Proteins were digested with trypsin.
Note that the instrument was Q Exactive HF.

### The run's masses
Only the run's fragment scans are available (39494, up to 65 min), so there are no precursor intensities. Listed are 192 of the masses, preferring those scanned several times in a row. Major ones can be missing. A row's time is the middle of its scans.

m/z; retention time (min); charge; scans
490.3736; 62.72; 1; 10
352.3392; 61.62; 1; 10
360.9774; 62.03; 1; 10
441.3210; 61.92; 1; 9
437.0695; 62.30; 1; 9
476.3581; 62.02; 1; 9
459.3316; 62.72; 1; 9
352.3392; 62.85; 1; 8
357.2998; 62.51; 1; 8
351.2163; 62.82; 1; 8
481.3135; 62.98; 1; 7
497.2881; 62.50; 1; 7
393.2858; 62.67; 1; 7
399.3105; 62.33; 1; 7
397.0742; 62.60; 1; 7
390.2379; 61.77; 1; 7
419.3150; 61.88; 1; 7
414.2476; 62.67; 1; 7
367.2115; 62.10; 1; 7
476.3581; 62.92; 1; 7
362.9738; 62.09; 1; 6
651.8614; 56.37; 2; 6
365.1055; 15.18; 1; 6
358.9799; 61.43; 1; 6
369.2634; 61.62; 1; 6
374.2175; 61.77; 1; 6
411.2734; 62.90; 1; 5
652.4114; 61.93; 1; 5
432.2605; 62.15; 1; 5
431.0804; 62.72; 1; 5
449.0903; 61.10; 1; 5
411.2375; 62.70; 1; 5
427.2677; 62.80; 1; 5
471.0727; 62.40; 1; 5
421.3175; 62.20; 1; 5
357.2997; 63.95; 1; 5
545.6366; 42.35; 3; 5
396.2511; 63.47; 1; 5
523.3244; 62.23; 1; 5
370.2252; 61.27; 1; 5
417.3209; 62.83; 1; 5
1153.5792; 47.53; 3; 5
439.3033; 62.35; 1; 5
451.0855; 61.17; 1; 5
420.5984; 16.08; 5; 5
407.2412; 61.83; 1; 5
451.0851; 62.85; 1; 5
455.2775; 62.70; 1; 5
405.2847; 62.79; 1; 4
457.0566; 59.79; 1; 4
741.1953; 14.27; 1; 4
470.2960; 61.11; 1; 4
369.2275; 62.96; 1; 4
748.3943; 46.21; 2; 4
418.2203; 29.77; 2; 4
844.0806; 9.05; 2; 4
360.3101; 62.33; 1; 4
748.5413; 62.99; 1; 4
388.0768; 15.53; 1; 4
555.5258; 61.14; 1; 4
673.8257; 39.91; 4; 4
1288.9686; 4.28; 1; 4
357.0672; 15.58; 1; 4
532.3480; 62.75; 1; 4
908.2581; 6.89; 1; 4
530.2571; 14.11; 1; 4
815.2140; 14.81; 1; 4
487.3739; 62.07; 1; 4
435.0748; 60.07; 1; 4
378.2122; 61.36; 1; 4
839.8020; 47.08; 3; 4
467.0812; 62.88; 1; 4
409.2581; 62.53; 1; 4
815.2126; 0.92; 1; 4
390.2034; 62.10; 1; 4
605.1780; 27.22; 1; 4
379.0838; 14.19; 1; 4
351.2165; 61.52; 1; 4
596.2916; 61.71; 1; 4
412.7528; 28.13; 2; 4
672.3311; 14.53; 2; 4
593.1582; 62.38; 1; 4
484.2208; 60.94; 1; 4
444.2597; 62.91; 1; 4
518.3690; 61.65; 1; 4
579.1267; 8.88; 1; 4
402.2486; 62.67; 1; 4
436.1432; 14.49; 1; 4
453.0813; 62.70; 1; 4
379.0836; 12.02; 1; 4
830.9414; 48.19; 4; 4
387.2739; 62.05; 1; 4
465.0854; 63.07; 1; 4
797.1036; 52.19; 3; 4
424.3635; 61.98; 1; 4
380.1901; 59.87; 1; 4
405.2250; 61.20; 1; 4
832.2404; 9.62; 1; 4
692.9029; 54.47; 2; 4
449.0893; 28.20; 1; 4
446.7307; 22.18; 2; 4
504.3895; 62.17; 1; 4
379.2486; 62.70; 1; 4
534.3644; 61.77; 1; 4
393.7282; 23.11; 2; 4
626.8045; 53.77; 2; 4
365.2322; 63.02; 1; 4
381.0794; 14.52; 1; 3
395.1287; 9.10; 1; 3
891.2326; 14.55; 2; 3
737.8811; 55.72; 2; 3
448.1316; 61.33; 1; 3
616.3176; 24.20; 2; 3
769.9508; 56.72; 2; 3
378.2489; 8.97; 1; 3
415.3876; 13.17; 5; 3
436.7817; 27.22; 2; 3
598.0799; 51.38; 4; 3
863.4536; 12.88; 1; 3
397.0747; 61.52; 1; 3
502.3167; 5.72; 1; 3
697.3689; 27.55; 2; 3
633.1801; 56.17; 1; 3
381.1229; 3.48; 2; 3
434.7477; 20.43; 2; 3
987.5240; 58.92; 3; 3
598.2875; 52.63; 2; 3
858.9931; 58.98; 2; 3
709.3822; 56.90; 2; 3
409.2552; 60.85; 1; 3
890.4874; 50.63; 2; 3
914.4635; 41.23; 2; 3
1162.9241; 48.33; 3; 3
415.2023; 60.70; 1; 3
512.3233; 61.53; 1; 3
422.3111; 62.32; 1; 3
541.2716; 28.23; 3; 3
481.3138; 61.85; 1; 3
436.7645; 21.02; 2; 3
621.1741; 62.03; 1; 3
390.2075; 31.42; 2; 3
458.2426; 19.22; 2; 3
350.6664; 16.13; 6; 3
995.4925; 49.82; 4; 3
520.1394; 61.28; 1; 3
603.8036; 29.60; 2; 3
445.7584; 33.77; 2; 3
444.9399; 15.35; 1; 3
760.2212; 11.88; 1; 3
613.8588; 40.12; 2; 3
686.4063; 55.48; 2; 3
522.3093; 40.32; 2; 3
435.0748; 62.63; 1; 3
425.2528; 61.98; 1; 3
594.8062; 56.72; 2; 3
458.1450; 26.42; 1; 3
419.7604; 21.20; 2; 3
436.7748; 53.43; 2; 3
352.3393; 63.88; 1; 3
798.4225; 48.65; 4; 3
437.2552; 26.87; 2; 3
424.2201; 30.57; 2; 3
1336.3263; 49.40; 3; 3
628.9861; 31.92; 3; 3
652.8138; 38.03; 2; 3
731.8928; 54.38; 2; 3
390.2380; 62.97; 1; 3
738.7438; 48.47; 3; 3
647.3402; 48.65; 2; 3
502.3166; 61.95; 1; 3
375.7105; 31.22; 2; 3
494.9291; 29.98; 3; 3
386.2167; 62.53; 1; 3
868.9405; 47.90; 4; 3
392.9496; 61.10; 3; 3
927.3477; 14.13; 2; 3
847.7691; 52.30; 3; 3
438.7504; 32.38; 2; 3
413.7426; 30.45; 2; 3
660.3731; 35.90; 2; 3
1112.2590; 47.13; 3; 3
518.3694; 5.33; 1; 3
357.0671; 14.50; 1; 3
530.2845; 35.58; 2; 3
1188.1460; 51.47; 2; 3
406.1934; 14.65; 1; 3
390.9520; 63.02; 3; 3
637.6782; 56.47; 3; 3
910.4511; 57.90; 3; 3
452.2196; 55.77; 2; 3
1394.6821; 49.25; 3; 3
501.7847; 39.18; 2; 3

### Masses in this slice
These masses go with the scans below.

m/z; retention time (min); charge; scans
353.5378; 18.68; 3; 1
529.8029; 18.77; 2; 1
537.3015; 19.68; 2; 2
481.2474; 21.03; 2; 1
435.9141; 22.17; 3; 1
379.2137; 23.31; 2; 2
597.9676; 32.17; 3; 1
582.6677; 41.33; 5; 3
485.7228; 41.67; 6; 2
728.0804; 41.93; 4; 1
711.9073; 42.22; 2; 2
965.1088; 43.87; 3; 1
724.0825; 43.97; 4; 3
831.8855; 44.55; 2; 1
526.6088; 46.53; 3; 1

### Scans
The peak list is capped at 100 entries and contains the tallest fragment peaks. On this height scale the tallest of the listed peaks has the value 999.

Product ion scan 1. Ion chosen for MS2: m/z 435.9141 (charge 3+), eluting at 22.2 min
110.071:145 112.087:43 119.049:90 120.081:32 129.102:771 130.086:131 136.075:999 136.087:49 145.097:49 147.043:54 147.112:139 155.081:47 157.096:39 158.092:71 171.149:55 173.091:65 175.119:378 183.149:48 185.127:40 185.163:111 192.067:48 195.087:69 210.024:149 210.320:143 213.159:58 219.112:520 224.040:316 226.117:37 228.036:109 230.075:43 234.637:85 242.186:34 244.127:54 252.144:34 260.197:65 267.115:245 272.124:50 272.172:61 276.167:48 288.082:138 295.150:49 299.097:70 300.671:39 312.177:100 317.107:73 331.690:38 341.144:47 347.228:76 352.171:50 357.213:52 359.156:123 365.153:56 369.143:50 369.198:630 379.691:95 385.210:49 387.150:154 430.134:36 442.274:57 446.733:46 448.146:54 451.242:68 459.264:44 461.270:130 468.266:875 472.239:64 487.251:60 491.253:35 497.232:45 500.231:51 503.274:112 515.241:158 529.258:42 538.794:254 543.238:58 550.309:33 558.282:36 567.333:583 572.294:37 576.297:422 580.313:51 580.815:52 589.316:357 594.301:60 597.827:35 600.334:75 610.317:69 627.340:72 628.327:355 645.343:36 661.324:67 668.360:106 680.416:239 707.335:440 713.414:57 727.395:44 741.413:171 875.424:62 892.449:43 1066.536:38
Best candidate: KTALTEFSRPR [fairly high]
Fragment ions: y(1) 175.119, y(2) 272.172, y(5)^2 331.690, y(7) 892.449, y(7)^2 446.733, y(8)^2 503.274, y(9)^2 538.794, y(10)^2 589.316, y(1)-NH3 158.092, y(5)-NH3 645.343, y(7)-NH3 875.424, y(10)-H2O^2 580.313, b(6)-NH3 627.340, imm. R-NH3 112.087, imm. F 120.081, y(10)-H2O^2 M+1 580.815

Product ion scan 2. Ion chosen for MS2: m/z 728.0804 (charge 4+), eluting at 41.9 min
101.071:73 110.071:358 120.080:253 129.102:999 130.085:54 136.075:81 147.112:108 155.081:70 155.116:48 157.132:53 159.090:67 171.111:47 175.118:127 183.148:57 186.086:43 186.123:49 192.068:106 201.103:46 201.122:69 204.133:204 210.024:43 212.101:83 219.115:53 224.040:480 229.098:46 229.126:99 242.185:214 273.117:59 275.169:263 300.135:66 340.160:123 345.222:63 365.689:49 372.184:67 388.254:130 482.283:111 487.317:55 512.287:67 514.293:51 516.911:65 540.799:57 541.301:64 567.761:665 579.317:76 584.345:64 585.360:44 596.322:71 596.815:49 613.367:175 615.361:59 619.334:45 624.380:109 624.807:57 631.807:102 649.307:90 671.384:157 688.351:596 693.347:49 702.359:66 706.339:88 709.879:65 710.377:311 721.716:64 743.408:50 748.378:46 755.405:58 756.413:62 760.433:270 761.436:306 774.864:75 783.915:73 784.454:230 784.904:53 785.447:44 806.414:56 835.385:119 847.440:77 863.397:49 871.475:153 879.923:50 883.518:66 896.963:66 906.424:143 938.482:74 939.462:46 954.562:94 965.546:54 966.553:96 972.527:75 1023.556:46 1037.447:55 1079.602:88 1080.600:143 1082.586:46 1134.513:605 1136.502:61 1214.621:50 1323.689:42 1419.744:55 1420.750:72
Best candidate: MVDFHGWMM[Oxidation]PLHYGSQIDEHHAVR [very low]; or MVDFHGWM[Oxidation]MPLHYGSQIDEHHAVR [very low]; or M[Oxidation]VDFHGWMMPLHYGSQLDEHHAVR [very low]; or M[Oxidation]VDFHGWMMPLHYGSQIDEHHAVR [very low]
Fragment ions, taking the likeliest candidate: y(1) 175.118, y(3) 345.222, y(4) 482.283, y(5) 619.334, y(6) 748.378, y(7) 863.397, y(11)^2 624.807, y(12)^2 706.339, y(13)^2 774.864, y(13)^3 516.911, y(15)^2 879.923, y(6)-H2O^2 365.689, imm. Q 101.071, imm. H 110.071, imm. F 120.080, imm. Y 136.075, imm. W 159.090
Likely interfering peptide: KLNSAVFPGGQGGPLMHVIAGK, charge 3, m/z 726.73; its peaks: y(1) 147.112, y(2) 204.133, b(2) 242.185, y(3) 275.169, y(4) 388.254, y(5) 487.317, b(5) 514.293, b(6) 613.367, y(6) 624.380, b(7) 760.433, y(11) 1079.602

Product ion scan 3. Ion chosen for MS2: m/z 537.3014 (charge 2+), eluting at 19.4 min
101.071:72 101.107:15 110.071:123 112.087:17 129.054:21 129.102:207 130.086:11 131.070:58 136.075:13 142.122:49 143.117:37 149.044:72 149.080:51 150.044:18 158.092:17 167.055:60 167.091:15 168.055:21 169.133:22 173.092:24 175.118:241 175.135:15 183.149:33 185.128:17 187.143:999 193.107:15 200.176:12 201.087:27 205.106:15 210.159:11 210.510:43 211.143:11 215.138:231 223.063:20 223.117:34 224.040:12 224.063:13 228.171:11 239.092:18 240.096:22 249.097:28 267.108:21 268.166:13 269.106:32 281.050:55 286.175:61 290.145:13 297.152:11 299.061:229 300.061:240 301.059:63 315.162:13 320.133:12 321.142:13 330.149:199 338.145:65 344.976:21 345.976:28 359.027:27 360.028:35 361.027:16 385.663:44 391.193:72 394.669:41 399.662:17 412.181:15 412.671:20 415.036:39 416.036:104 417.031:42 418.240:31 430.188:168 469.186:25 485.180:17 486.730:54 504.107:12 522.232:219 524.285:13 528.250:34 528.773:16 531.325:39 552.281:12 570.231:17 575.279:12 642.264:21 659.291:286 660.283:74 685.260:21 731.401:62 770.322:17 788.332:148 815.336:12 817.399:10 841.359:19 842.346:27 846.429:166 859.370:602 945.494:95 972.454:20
Best candidate: KVDAEIAATR [fairly high]
Fragment ions: y(1) 175.118, y(4) 418.240, y(5) 531.325, y(7) 731.401, y(8) 846.429, y(9) 945.494, b(2) 228.171, y(1)-NH3 158.092, b(2)-H2O 210.159, b(2)-NH3 211.143, a(1) 101.107, a(2) 200.176, imm. R-NH3 112.087
Likely interfering peptide: TIAEHMTDR, charge 2, m/z 537.26; its peaks: b(2) 215.138, b(3) 286.175, y(2) 290.145, y(3) 391.193, y(4) 522.232, y(5) 659.291, y(6) 788.332, y(7) 859.370, y(8) 972.454

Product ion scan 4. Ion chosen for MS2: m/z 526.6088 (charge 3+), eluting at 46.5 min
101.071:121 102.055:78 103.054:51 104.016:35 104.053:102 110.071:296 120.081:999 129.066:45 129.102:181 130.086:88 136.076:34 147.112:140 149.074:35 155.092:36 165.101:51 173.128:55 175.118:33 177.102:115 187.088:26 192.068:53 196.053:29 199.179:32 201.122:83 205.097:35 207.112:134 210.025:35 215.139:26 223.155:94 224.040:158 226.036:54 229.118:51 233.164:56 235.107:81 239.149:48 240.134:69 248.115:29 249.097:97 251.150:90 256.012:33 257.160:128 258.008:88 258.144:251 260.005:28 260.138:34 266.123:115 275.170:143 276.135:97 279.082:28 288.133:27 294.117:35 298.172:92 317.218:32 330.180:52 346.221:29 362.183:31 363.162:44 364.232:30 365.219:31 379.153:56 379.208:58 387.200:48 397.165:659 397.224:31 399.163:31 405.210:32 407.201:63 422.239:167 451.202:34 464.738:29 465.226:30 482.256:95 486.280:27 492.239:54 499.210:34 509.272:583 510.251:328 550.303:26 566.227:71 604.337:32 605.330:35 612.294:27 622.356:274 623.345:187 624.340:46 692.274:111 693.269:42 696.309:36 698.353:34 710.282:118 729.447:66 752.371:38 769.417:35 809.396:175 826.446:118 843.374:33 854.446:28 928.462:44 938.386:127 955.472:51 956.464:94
Best candidate: MQHIIEGFLSFQK [high]
Fragment ions: y(1) 147.112, y(2) 275.170, y(3) 422.239, y(4) 509.272, y(5) 622.356, y(6) 769.417, y(7) 826.446, y(8) 955.472, b(3) 397.165, b(4) 510.251, b(6) 752.371, b(7) 809.396, b(8) 956.464, y(1)-H2O 129.102, y(1)-NH3 130.086, y(2)-H2O 257.160, y(2)-NH3 258.144, y(5)-H2O 604.337, b(3)-H2O 379.153, b(4)-H2O 492.239, b(5)-H2O 605.330, a(4) 482.256, int(LS-CO) 173.128, int(GF-CO) 177.102, int(LS) 201.122, int(GF) 205.097, int(SF-CO) 207.112, int(HI-CO) 223.155, int(SF) 235.107, int(HI) 251.150, int(QH) 266.123, int(FQ) 276.135, int(HII) 364.232, int(QHI) 379.208, int(GFLS) 405.210, imm. Q 101.071, imm. E 102.055, imm. M 104.053, imm. H 110.071, imm. F 120.081

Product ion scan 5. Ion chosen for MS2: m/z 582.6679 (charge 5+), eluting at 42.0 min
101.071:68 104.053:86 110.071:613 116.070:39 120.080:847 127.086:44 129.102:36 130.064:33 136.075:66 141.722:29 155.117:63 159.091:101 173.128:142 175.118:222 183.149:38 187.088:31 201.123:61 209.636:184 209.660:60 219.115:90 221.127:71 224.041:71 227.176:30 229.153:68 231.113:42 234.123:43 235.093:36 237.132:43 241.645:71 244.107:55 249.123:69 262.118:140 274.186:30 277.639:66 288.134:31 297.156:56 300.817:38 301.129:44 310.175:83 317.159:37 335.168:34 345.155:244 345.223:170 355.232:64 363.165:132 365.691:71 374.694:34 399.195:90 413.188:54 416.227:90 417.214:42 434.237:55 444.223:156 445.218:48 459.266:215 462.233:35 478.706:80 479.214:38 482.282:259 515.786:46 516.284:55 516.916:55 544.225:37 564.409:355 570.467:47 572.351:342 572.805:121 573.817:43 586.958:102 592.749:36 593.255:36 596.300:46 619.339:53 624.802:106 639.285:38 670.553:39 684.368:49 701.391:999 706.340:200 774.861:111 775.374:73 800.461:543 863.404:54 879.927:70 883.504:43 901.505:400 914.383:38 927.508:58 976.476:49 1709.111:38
Best candidate: MVDFHGWM[Oxidation]MPLHYGSQLDEHHAVR [low]; or MVDFHGWMM[Oxidation]PLHYGSQIDEHHAVR [very low]; or MVDFHGWM[Oxidation]MPLHYGSQIDEHHAVR [very low]
Fragment ions, taking the likeliest candidate: y(1) 175.118, y(2) 274.186, y(3) 345.223, y(4) 482.282, y(4)^2 241.645, y(5) 619.339, y(5)^2 310.175, y(6)^2 374.694, y(7) 863.404, y(10)^2 596.300, y(11)^2 624.802, y(12)^2 706.340, y(13)^2 774.861, y(13)^3 516.916, y(15)^2 879.927, y(15)^3 586.958, b(2) 231.113, y(6)-H2O^2 365.691, imm. Q 101.071, imm. M 104.053, imm. H 110.071, imm. F 120.080, imm. Y 136.075, imm. W 159.091
Likely interfering peptide: GGFTVELNGIR, charge 2, m/z 581.82; its peaks: b(3) 262.118, b(4) 363.165, y(4) 459.266, b(5) 462.233, y(5) 572.351, y(6) 701.391, y(7) 800.461, y(8) 901.505

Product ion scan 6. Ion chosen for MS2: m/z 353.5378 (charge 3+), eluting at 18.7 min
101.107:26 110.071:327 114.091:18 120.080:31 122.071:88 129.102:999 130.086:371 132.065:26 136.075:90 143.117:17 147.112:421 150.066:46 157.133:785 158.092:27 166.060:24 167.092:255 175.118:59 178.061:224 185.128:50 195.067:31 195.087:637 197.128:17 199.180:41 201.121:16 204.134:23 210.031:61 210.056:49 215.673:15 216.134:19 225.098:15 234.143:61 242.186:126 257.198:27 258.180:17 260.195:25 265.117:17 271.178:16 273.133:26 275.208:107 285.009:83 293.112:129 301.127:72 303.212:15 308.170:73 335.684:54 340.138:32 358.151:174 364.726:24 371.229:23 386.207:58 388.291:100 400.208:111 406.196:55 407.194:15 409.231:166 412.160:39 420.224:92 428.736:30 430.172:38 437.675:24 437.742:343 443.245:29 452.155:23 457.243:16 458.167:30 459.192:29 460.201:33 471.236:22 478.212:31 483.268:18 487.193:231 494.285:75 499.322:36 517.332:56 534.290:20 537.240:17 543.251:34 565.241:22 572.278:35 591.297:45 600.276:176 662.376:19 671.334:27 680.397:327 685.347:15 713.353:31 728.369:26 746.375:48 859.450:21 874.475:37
Best candidate: AIGHYELKK [high]
Fragment ions: y(1) 147.112, y(2) 275.208, y(3) 388.291, y(4) 517.332, y(5) 680.397, y(6)^2 409.231, y(7) 874.475, y(7)^2 437.742, y(8)^2 494.285, b(2) 185.128, y(1)-H2O 129.102, y(1)-NH3 130.086, y(2)-H2O 257.198, y(2)-NH3 258.180, y(4)-H2O 499.322, y(7)-H2O^2 428.736, a(2) 157.133, int(IGH) 308.170, int(GHY) 358.151, int(ELK) 371.229, int(YEL) 406.196, int(HYE-H2O) 412.160, int(HYE) 430.172, int(IGHY) 471.236, int(GHYE) 487.193, int(YELK) 534.290, int(HYEL) 543.251, imm. K 101.107, imm. H 110.071, imm. Y 136.075

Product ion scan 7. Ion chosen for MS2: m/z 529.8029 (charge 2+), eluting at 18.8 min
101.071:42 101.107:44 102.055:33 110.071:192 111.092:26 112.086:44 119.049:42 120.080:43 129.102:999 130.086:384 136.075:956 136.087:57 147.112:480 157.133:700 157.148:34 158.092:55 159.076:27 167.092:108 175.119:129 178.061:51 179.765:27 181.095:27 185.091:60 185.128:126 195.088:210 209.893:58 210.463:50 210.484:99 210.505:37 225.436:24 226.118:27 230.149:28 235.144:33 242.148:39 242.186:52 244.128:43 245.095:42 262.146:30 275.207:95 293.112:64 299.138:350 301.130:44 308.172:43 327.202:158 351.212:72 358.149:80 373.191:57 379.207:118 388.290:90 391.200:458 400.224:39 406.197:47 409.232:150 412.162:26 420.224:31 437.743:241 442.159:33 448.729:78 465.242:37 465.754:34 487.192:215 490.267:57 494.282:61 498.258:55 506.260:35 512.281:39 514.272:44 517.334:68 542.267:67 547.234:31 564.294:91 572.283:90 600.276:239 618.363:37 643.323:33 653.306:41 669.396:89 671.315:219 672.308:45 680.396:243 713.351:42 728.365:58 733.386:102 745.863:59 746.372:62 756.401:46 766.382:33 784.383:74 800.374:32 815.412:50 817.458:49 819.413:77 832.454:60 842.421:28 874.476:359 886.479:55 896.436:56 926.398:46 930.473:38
The same neutral mass as scan 6, at another charge and at about the same time. The peaks in common include scan 6's y(2), y(3), y(4), y(5), y(6)^2, y(7), y(7)^2 and y(8)^2.
Best candidate: AIGHYELKK [high]
Fragment ions: y(1) 147.112, y(2) 275.207, y(3) 388.290, y(4) 517.334, y(5) 680.396, y(6) 817.458, y(6)^2 409.232, y(7) 874.476, y(7)^2 437.743, y(8)^2 494.282, b(2) 185.128, b(3) 242.148, b(4) 379.207, b(5) 542.267, b(6) 671.315, y(1)-H2O 129.102, y(1)-NH3 130.086, y(6)-H2O^2 400.224, b(6)-H2O 653.306, b(7)-H2O 766.382, a(2) 157.133, a(4) 351.212, a(5) 514.272, int(GH-CO) 167.092, int(GH) 195.088, int(LK) 242.186, int(YE) 293.112, int(HY) 301.130, int(IGH) 308.172, int(GHY) 358.149, int(YEL) 406.197, int(GHYE) 487.192, imm. K 101.107, imm. E 102.055, imm. H 110.071, imm. Y 136.075

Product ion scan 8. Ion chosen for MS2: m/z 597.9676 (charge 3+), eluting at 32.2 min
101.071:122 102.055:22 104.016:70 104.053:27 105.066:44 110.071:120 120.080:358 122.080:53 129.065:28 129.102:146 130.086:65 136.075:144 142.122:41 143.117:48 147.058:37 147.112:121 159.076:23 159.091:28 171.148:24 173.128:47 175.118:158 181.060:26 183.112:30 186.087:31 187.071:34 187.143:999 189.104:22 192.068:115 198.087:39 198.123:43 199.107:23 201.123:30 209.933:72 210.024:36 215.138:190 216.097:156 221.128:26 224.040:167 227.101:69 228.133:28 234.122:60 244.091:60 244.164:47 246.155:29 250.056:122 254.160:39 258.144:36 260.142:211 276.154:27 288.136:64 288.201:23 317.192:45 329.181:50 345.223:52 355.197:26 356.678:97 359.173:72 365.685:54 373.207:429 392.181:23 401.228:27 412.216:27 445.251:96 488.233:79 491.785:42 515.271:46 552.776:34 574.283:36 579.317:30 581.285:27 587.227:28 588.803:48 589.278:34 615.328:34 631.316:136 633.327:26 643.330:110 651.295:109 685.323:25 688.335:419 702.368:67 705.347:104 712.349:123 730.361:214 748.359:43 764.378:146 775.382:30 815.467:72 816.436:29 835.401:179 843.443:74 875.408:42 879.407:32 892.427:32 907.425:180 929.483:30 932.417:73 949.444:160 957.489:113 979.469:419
Best candidate: RPFGGQSLNFGGEQAAR [high]
Fragment ions: y(1) 175.118, y(2) 246.155, y(3) 317.192, y(4) 445.251, y(6) 631.316, y(7) 688.335, y(8) 835.401, y(9) 949.444, b(2) 254.160, b(3) 401.228, b(5) 515.271, b(6) 643.330, b(7) 730.361, b(7)^2 365.685, b(8) 843.443, b(9) 957.489, b(10)^2 552.776, b(11)^2 581.285, y(9)-NH3 932.417, b(7)-H2O 712.349, b(7)-H2O^2 356.678, a(7) 702.368, int(GGE) 244.091, int(QSL) 329.181, int(PFGG) 359.173, imm. Q 101.071, imm. E 102.055, imm. F 120.080

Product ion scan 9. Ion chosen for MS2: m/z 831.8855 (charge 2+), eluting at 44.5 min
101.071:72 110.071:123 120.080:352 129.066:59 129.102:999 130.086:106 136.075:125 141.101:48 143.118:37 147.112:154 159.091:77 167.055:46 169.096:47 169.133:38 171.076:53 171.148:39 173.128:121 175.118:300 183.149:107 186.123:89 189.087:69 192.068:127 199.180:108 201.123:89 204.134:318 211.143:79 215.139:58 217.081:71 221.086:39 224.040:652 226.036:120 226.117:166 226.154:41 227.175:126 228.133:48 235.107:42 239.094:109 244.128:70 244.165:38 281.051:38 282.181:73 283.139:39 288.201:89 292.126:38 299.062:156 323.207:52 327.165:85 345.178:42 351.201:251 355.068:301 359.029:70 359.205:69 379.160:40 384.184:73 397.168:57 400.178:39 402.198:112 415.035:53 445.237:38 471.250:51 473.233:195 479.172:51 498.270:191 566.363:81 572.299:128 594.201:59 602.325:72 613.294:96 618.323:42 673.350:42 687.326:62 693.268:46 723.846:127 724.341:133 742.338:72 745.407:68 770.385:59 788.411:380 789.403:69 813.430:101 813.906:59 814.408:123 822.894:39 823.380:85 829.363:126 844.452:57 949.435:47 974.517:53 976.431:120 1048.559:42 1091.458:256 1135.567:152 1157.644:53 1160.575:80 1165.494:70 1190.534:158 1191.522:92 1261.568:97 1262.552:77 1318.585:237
Best candidate: TDKGAVDFSEDFFGK [high]
Fragment ions: y(1) 147.112, y(2) 204.134, y(3) 351.201, y(4) 498.270, y(5) 613.294, y(6) 742.338, y(7) 829.363, y(8) 976.431, y(9) 1091.458, y(10) 1190.534, y(11) 1261.568, y(12) 1318.585, y(13)^2 723.846, b(2) 217.081, b(3) 345.178, b(4) 402.198, b(5) 473.233, b(6) 572.299, b(7) 687.326, b(11) 1165.494, y(1)-H2O 129.102, y(1)-NH3 130.086, y(2)-H2O 186.123, b(3)-H2O 327.165, b(4)-H2O 384.184, a(2) 189.087, a(5) 445.237, int(GAV) 228.133, int(DFSE) 479.172, imm. F 120.080, y(13)^2 M+1 724.341

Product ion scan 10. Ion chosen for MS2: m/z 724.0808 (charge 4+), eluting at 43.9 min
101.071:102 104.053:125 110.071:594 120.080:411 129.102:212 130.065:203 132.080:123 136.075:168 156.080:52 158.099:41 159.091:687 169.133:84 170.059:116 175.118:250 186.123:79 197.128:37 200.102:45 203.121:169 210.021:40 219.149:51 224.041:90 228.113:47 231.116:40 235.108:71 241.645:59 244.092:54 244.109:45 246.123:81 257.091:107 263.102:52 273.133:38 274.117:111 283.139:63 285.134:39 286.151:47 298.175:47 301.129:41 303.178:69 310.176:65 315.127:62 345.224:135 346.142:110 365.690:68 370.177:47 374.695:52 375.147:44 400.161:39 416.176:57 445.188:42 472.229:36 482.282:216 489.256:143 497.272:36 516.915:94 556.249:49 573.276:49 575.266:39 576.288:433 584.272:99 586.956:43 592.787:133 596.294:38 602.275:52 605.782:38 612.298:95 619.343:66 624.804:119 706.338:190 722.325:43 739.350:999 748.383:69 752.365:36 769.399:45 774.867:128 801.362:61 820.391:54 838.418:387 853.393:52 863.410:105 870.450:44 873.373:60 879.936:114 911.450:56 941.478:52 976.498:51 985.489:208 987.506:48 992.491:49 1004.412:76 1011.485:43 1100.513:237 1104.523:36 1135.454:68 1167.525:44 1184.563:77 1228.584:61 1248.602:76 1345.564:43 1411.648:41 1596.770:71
Best candidate: MVDFHGWMMPLHYGSQLDEHHAVR [medium]; or MVDFHGWMMPLHYGSQIDEHHAVR [very low]
I/L variants: identical fragment masses.
Fragment ions, taking the likeliest candidate: y(1) 175.118, y(3) 345.224, y(4) 482.282, y(4)^2 241.645, y(5) 619.343, y(5)^2 310.176, y(6) 748.383, y(6)^2 374.695, y(7) 863.410, y(8) 976.498, y(10)^2 596.294, y(11) 1248.602, y(11)^2 624.804, y(12)^2 706.338, y(13)^2 774.867, y(13)^3 516.915, y(15)^2 879.936, y(15)^3 586.956, b(2) 231.116, b(3) 346.142, b(7) 873.373, b(8) 1004.412, b(9) 1135.454, y(6)-H2O^2 365.690, a(2) 203.121, int(DF-CO) 235.108, int(GW) 244.109, int(DF) 263.102, int(HY-CO) 273.133, int(FH) 285.134, int(HY) 301.129, int(GWM) 375.147, int(DFH) 400.161, imm. Q 101.071, imm. M 104.053, imm. H 110.071, imm. F 120.080, imm. Y 136.075, imm. W 159.091

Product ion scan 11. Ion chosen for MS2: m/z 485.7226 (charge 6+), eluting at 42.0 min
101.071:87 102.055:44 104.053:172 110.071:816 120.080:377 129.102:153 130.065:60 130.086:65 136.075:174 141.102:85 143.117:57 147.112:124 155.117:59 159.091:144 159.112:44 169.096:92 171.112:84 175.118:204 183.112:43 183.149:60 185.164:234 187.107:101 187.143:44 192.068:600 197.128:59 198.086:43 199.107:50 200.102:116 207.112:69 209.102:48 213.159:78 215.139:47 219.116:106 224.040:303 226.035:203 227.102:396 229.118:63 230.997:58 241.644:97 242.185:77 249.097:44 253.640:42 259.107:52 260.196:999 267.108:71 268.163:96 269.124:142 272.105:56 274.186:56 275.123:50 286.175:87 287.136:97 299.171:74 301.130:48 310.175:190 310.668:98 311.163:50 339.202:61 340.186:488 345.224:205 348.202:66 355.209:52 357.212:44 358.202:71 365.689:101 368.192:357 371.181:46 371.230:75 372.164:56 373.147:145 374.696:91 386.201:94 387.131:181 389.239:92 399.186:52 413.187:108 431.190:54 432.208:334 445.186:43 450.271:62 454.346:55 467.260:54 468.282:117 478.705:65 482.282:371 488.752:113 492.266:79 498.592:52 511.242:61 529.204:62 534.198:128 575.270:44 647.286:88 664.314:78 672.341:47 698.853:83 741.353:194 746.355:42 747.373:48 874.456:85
Best candidate: M[Oxidation]VDFHGWMMPLHYGSQLDEHHAVR [very low]; or MVDFHGWM[Oxidation]MPLHYGSQIDEHHAVR [very low]; or MVDFHGWMM[Oxidation]PLHYGSQIDEHHAVR [very low]; or M[Oxidation]VDFHGWMMPLHYGSQIDEHHAVR [very low]
Fragment ions, taking the likeliest candidate: y(1) 175.118, y(2) 274.186, y(3) 345.224, y(4) 482.282, y(4)^2 241.644, y(5)^2 310.175, y(6)^2 374.696, y(7)^2 432.208, y(8)^2 488.752, b(7)^2 445.186, y(6)-H2O^2 365.689, b(2)-CH4SO 183.112, a(2) 219.116, int(PLH) 348.202, int(GSQL) 386.201, imm. Q 101.071, imm. E 102.055, imm. M 104.053, imm. H 110.071, imm. F 120.080, imm. Y 136.075, imm. W 159.091

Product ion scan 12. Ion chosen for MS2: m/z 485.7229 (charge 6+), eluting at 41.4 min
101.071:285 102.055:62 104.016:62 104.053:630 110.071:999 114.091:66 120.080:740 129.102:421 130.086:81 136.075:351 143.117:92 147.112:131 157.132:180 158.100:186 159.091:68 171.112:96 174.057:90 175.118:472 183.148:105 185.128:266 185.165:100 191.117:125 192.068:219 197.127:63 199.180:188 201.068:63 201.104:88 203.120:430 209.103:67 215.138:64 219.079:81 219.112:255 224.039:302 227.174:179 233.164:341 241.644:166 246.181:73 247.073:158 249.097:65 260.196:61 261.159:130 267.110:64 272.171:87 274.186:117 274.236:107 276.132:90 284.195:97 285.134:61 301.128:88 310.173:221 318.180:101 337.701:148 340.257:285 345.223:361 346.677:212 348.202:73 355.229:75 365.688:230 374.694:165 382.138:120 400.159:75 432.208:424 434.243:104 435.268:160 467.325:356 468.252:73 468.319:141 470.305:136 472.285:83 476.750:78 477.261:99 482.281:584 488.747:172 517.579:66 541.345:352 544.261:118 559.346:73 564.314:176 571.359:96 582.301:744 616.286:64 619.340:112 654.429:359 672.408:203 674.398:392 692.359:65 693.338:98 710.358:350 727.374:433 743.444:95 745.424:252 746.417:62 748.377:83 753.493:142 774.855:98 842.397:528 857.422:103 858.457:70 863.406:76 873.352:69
Best candidate: MVDFHGWM[Oxidation]MPLHYGSQLDEHHAVR [low]; or MVDFHGWMM[Oxidation]PLHYGSQIDEHHAVR [very low]; or MVDFHGWM[Oxidation]MPLHYGSQIDEHHAVR [very low]; or M[Oxidation]VDFHGWMMPLHYGSQIDEHHAVR [very low]
Fragment ions, taking the likeliest candidate: y(1) 175.118, y(2) 274.186, y(3) 345.223, y(4) 482.281, y(4)^2 241.644, y(5) 619.340, y(5)^2 310.173, y(6) 748.377, y(6)^2 374.694, y(7) 863.406, y(7)^2 432.208, y(8)^2 488.747, y(6)-H2O^2 365.688, y(9)-NH3^2 544.261, y(11)-NH3^2 616.286, a(2) 203.120, int(PLH) 348.202, int(DFH) 400.159, imm. Q 101.071, imm. E 102.055, imm. M 104.053, imm. H 110.071, imm. F 120.080, imm. Y 136.075, imm. W 159.091

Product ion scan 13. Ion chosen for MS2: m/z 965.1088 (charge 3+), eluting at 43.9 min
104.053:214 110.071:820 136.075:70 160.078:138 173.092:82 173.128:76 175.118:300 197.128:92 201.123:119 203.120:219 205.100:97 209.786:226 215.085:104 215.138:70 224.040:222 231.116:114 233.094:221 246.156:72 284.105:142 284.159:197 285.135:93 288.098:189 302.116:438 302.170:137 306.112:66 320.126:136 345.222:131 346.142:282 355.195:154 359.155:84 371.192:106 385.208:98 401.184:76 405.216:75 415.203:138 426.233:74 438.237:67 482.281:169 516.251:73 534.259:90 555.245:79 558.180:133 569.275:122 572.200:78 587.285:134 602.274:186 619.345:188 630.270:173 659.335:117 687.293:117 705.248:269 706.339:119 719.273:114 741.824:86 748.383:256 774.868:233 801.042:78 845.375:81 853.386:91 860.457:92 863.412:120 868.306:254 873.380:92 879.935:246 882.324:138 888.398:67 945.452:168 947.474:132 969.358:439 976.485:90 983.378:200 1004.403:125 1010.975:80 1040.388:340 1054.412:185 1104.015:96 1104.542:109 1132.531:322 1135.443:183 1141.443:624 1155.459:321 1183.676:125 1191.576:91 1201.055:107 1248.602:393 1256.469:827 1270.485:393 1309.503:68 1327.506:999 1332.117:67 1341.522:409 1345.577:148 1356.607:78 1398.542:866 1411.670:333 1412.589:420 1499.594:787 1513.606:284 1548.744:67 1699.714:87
Best candidate: MVDFHGWMMPLHYGSQLDEHHAVR [medium]; or MVDFHGWMMPLHYGSQIDEHHAVR [very low]
I/L variants: identical fragment masses.
Fragment ions, taking the likeliest candidate: y(1) 175.118, y(3) 345.222, y(4) 482.281, y(5) 619.345, y(6) 748.383, y(7) 863.412, y(8) 976.485, y(9) 1104.542, y(10) 1191.576, y(11) 1248.602, y(12) 1411.670, y(12)^2 706.339, y(13) 1548.744, y(13)^2 774.868, y(15)^2 879.935, y(16)^2 945.452, y(17)^2 1010.975, y(18)^2 1104.015, y(19)^2 1132.531, y(20)^2 1201.055, y(22)^2 1332.117, y(22)^3 888.398, b(2) 231.116, b(3) 346.142, b(5) 630.270, b(6) 687.293, b(7) 873.380, b(8) 1004.403, b(9) 1135.443, b(11) 1345.577, b(12)^2 741.824, y(10)-H2O^2 587.285, a(2) 203.120, a(5) 602.274, a(7) 845.375, imm. M 104.053, imm. H 110.071, imm. Y 136.075

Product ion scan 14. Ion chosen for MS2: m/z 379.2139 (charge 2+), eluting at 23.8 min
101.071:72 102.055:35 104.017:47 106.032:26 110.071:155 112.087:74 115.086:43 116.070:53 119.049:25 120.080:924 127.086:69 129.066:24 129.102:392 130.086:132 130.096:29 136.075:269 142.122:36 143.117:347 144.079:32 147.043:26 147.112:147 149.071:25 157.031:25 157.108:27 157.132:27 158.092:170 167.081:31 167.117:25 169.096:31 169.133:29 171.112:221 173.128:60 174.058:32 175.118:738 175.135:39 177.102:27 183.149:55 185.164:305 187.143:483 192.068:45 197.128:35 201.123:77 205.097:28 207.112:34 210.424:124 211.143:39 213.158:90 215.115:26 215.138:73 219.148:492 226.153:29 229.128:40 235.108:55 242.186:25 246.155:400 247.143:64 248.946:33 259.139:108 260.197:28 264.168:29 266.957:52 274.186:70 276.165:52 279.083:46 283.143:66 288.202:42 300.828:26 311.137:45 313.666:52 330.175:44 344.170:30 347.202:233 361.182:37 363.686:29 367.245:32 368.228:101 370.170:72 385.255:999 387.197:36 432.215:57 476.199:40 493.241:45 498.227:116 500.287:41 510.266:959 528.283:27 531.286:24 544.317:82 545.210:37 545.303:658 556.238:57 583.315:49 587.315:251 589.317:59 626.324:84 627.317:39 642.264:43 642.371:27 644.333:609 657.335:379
Best candidate: LGSDPLR [high]
Fragment ions: y(1) 175.118, y(2) 288.202, y(3) 385.255, y(5) 587.315, y(6) 644.333, b(2) 171.112, y(1)-H2O 157.108, y(1)-NH3 158.092, y(3)-H2O 367.245, y(3)-NH3 368.228, y(6)-H2O 626.324, y(6)-H2O^2 313.666, a(2) 143.117, imm. R-NH3 112.087

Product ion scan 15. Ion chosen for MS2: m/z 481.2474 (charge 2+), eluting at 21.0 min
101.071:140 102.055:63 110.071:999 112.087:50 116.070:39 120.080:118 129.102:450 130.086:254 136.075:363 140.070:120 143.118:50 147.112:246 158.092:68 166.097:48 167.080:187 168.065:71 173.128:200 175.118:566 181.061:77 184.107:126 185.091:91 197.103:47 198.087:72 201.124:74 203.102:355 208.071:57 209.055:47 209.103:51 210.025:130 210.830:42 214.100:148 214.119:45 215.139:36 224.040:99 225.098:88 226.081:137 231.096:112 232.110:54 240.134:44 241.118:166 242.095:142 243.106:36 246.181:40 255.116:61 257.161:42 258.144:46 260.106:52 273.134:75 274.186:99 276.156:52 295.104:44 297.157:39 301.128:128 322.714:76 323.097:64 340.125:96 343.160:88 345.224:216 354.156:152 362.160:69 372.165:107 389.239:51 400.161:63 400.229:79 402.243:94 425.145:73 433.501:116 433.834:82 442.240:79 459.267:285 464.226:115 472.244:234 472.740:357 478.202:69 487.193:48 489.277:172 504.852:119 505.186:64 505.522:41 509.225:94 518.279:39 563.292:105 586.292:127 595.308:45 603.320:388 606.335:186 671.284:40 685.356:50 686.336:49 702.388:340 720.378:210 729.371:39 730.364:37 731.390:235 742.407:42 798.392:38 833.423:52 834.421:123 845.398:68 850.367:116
Best candidate: QMVNSGGIR [high]
Fragment ions: y(1) 175.118, y(3) 345.224, y(4) 402.243, y(5) 489.277, y(6) 603.320, y(7) 702.388, y(8) 833.423, b(2) 260.106, y(1)-NH3 158.092, y(6)-NH3 586.292, y(7)-NH3 685.356, b(2)-H2O 242.095, a(1) 101.071, a(2) 232.110, parent-H2O^2 472.244, imm. R-NH3 112.087

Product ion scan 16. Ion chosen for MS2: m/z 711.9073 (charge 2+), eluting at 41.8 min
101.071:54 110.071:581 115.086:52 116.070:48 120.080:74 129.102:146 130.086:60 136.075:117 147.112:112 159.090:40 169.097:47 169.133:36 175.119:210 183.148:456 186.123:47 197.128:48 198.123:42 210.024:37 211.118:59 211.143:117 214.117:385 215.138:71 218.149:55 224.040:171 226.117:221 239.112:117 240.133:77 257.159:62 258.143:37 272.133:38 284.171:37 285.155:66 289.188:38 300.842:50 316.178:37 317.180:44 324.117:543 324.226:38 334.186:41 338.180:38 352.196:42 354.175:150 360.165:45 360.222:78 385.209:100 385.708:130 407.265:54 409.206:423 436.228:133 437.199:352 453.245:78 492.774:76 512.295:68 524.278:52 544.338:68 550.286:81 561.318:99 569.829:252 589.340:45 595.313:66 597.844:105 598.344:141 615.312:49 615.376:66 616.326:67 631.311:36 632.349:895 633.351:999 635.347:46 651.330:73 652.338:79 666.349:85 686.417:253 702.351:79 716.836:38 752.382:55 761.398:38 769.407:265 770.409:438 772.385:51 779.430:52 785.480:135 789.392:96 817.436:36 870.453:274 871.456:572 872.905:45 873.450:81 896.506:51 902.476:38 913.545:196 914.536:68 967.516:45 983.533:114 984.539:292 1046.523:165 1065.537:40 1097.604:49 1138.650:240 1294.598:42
Best candidate: GGVAPQQVAAAIAAAK [high]
Fragment ions: y(1) 147.112, y(2) 218.149, y(3) 289.188, y(4) 360.222, y(6) 544.338, y(7) 615.376, y(8) 686.417, y(9) 785.480, y(10) 913.545, y(12) 1138.650, y(12)^2 569.829, b(3) 214.117, b(4) 285.155, y(1)-H2O 129.102, y(1)-NH3 130.086, y(10)-NH3 896.506, y(12)-NH3^2 561.318, a(3) 186.123, a(4) 257.159, imm. Q 101.071

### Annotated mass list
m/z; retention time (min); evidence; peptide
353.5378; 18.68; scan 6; AIGHYELKK
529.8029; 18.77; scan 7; AIGHYELKK
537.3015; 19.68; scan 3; KVDAEIAATR
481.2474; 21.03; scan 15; QMVNSGGIR
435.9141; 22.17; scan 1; KTALTEFSRPR
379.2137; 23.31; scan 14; LGSDPLR
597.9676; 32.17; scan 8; RPFGGQSLNFGGEQAAR
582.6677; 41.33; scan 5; MVDFHGWM[Oxidation]MPLHYGSQLDEHHAVR (site uncertain)
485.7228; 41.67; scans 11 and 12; MVDFHGWM[Oxidation]MPLHYGSQLDEHHAVR (site uncertain)
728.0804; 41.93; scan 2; MVDFHGWMM[Oxidation]PLHYGSQIDEHHAVR (site uncertain)
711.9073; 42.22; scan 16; GGVAPQQVAAAIAAAK
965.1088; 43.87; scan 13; MVDFHGWMMPLHYGSQLDEHHAVR (I or L uncertain)
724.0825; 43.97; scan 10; MVDFHGWMMPLHYGSQLDEHHAVR (I or L uncertain)
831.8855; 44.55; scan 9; TDKGAVDFSEDFFGK
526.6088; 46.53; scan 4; MQHIIEGFLSFQK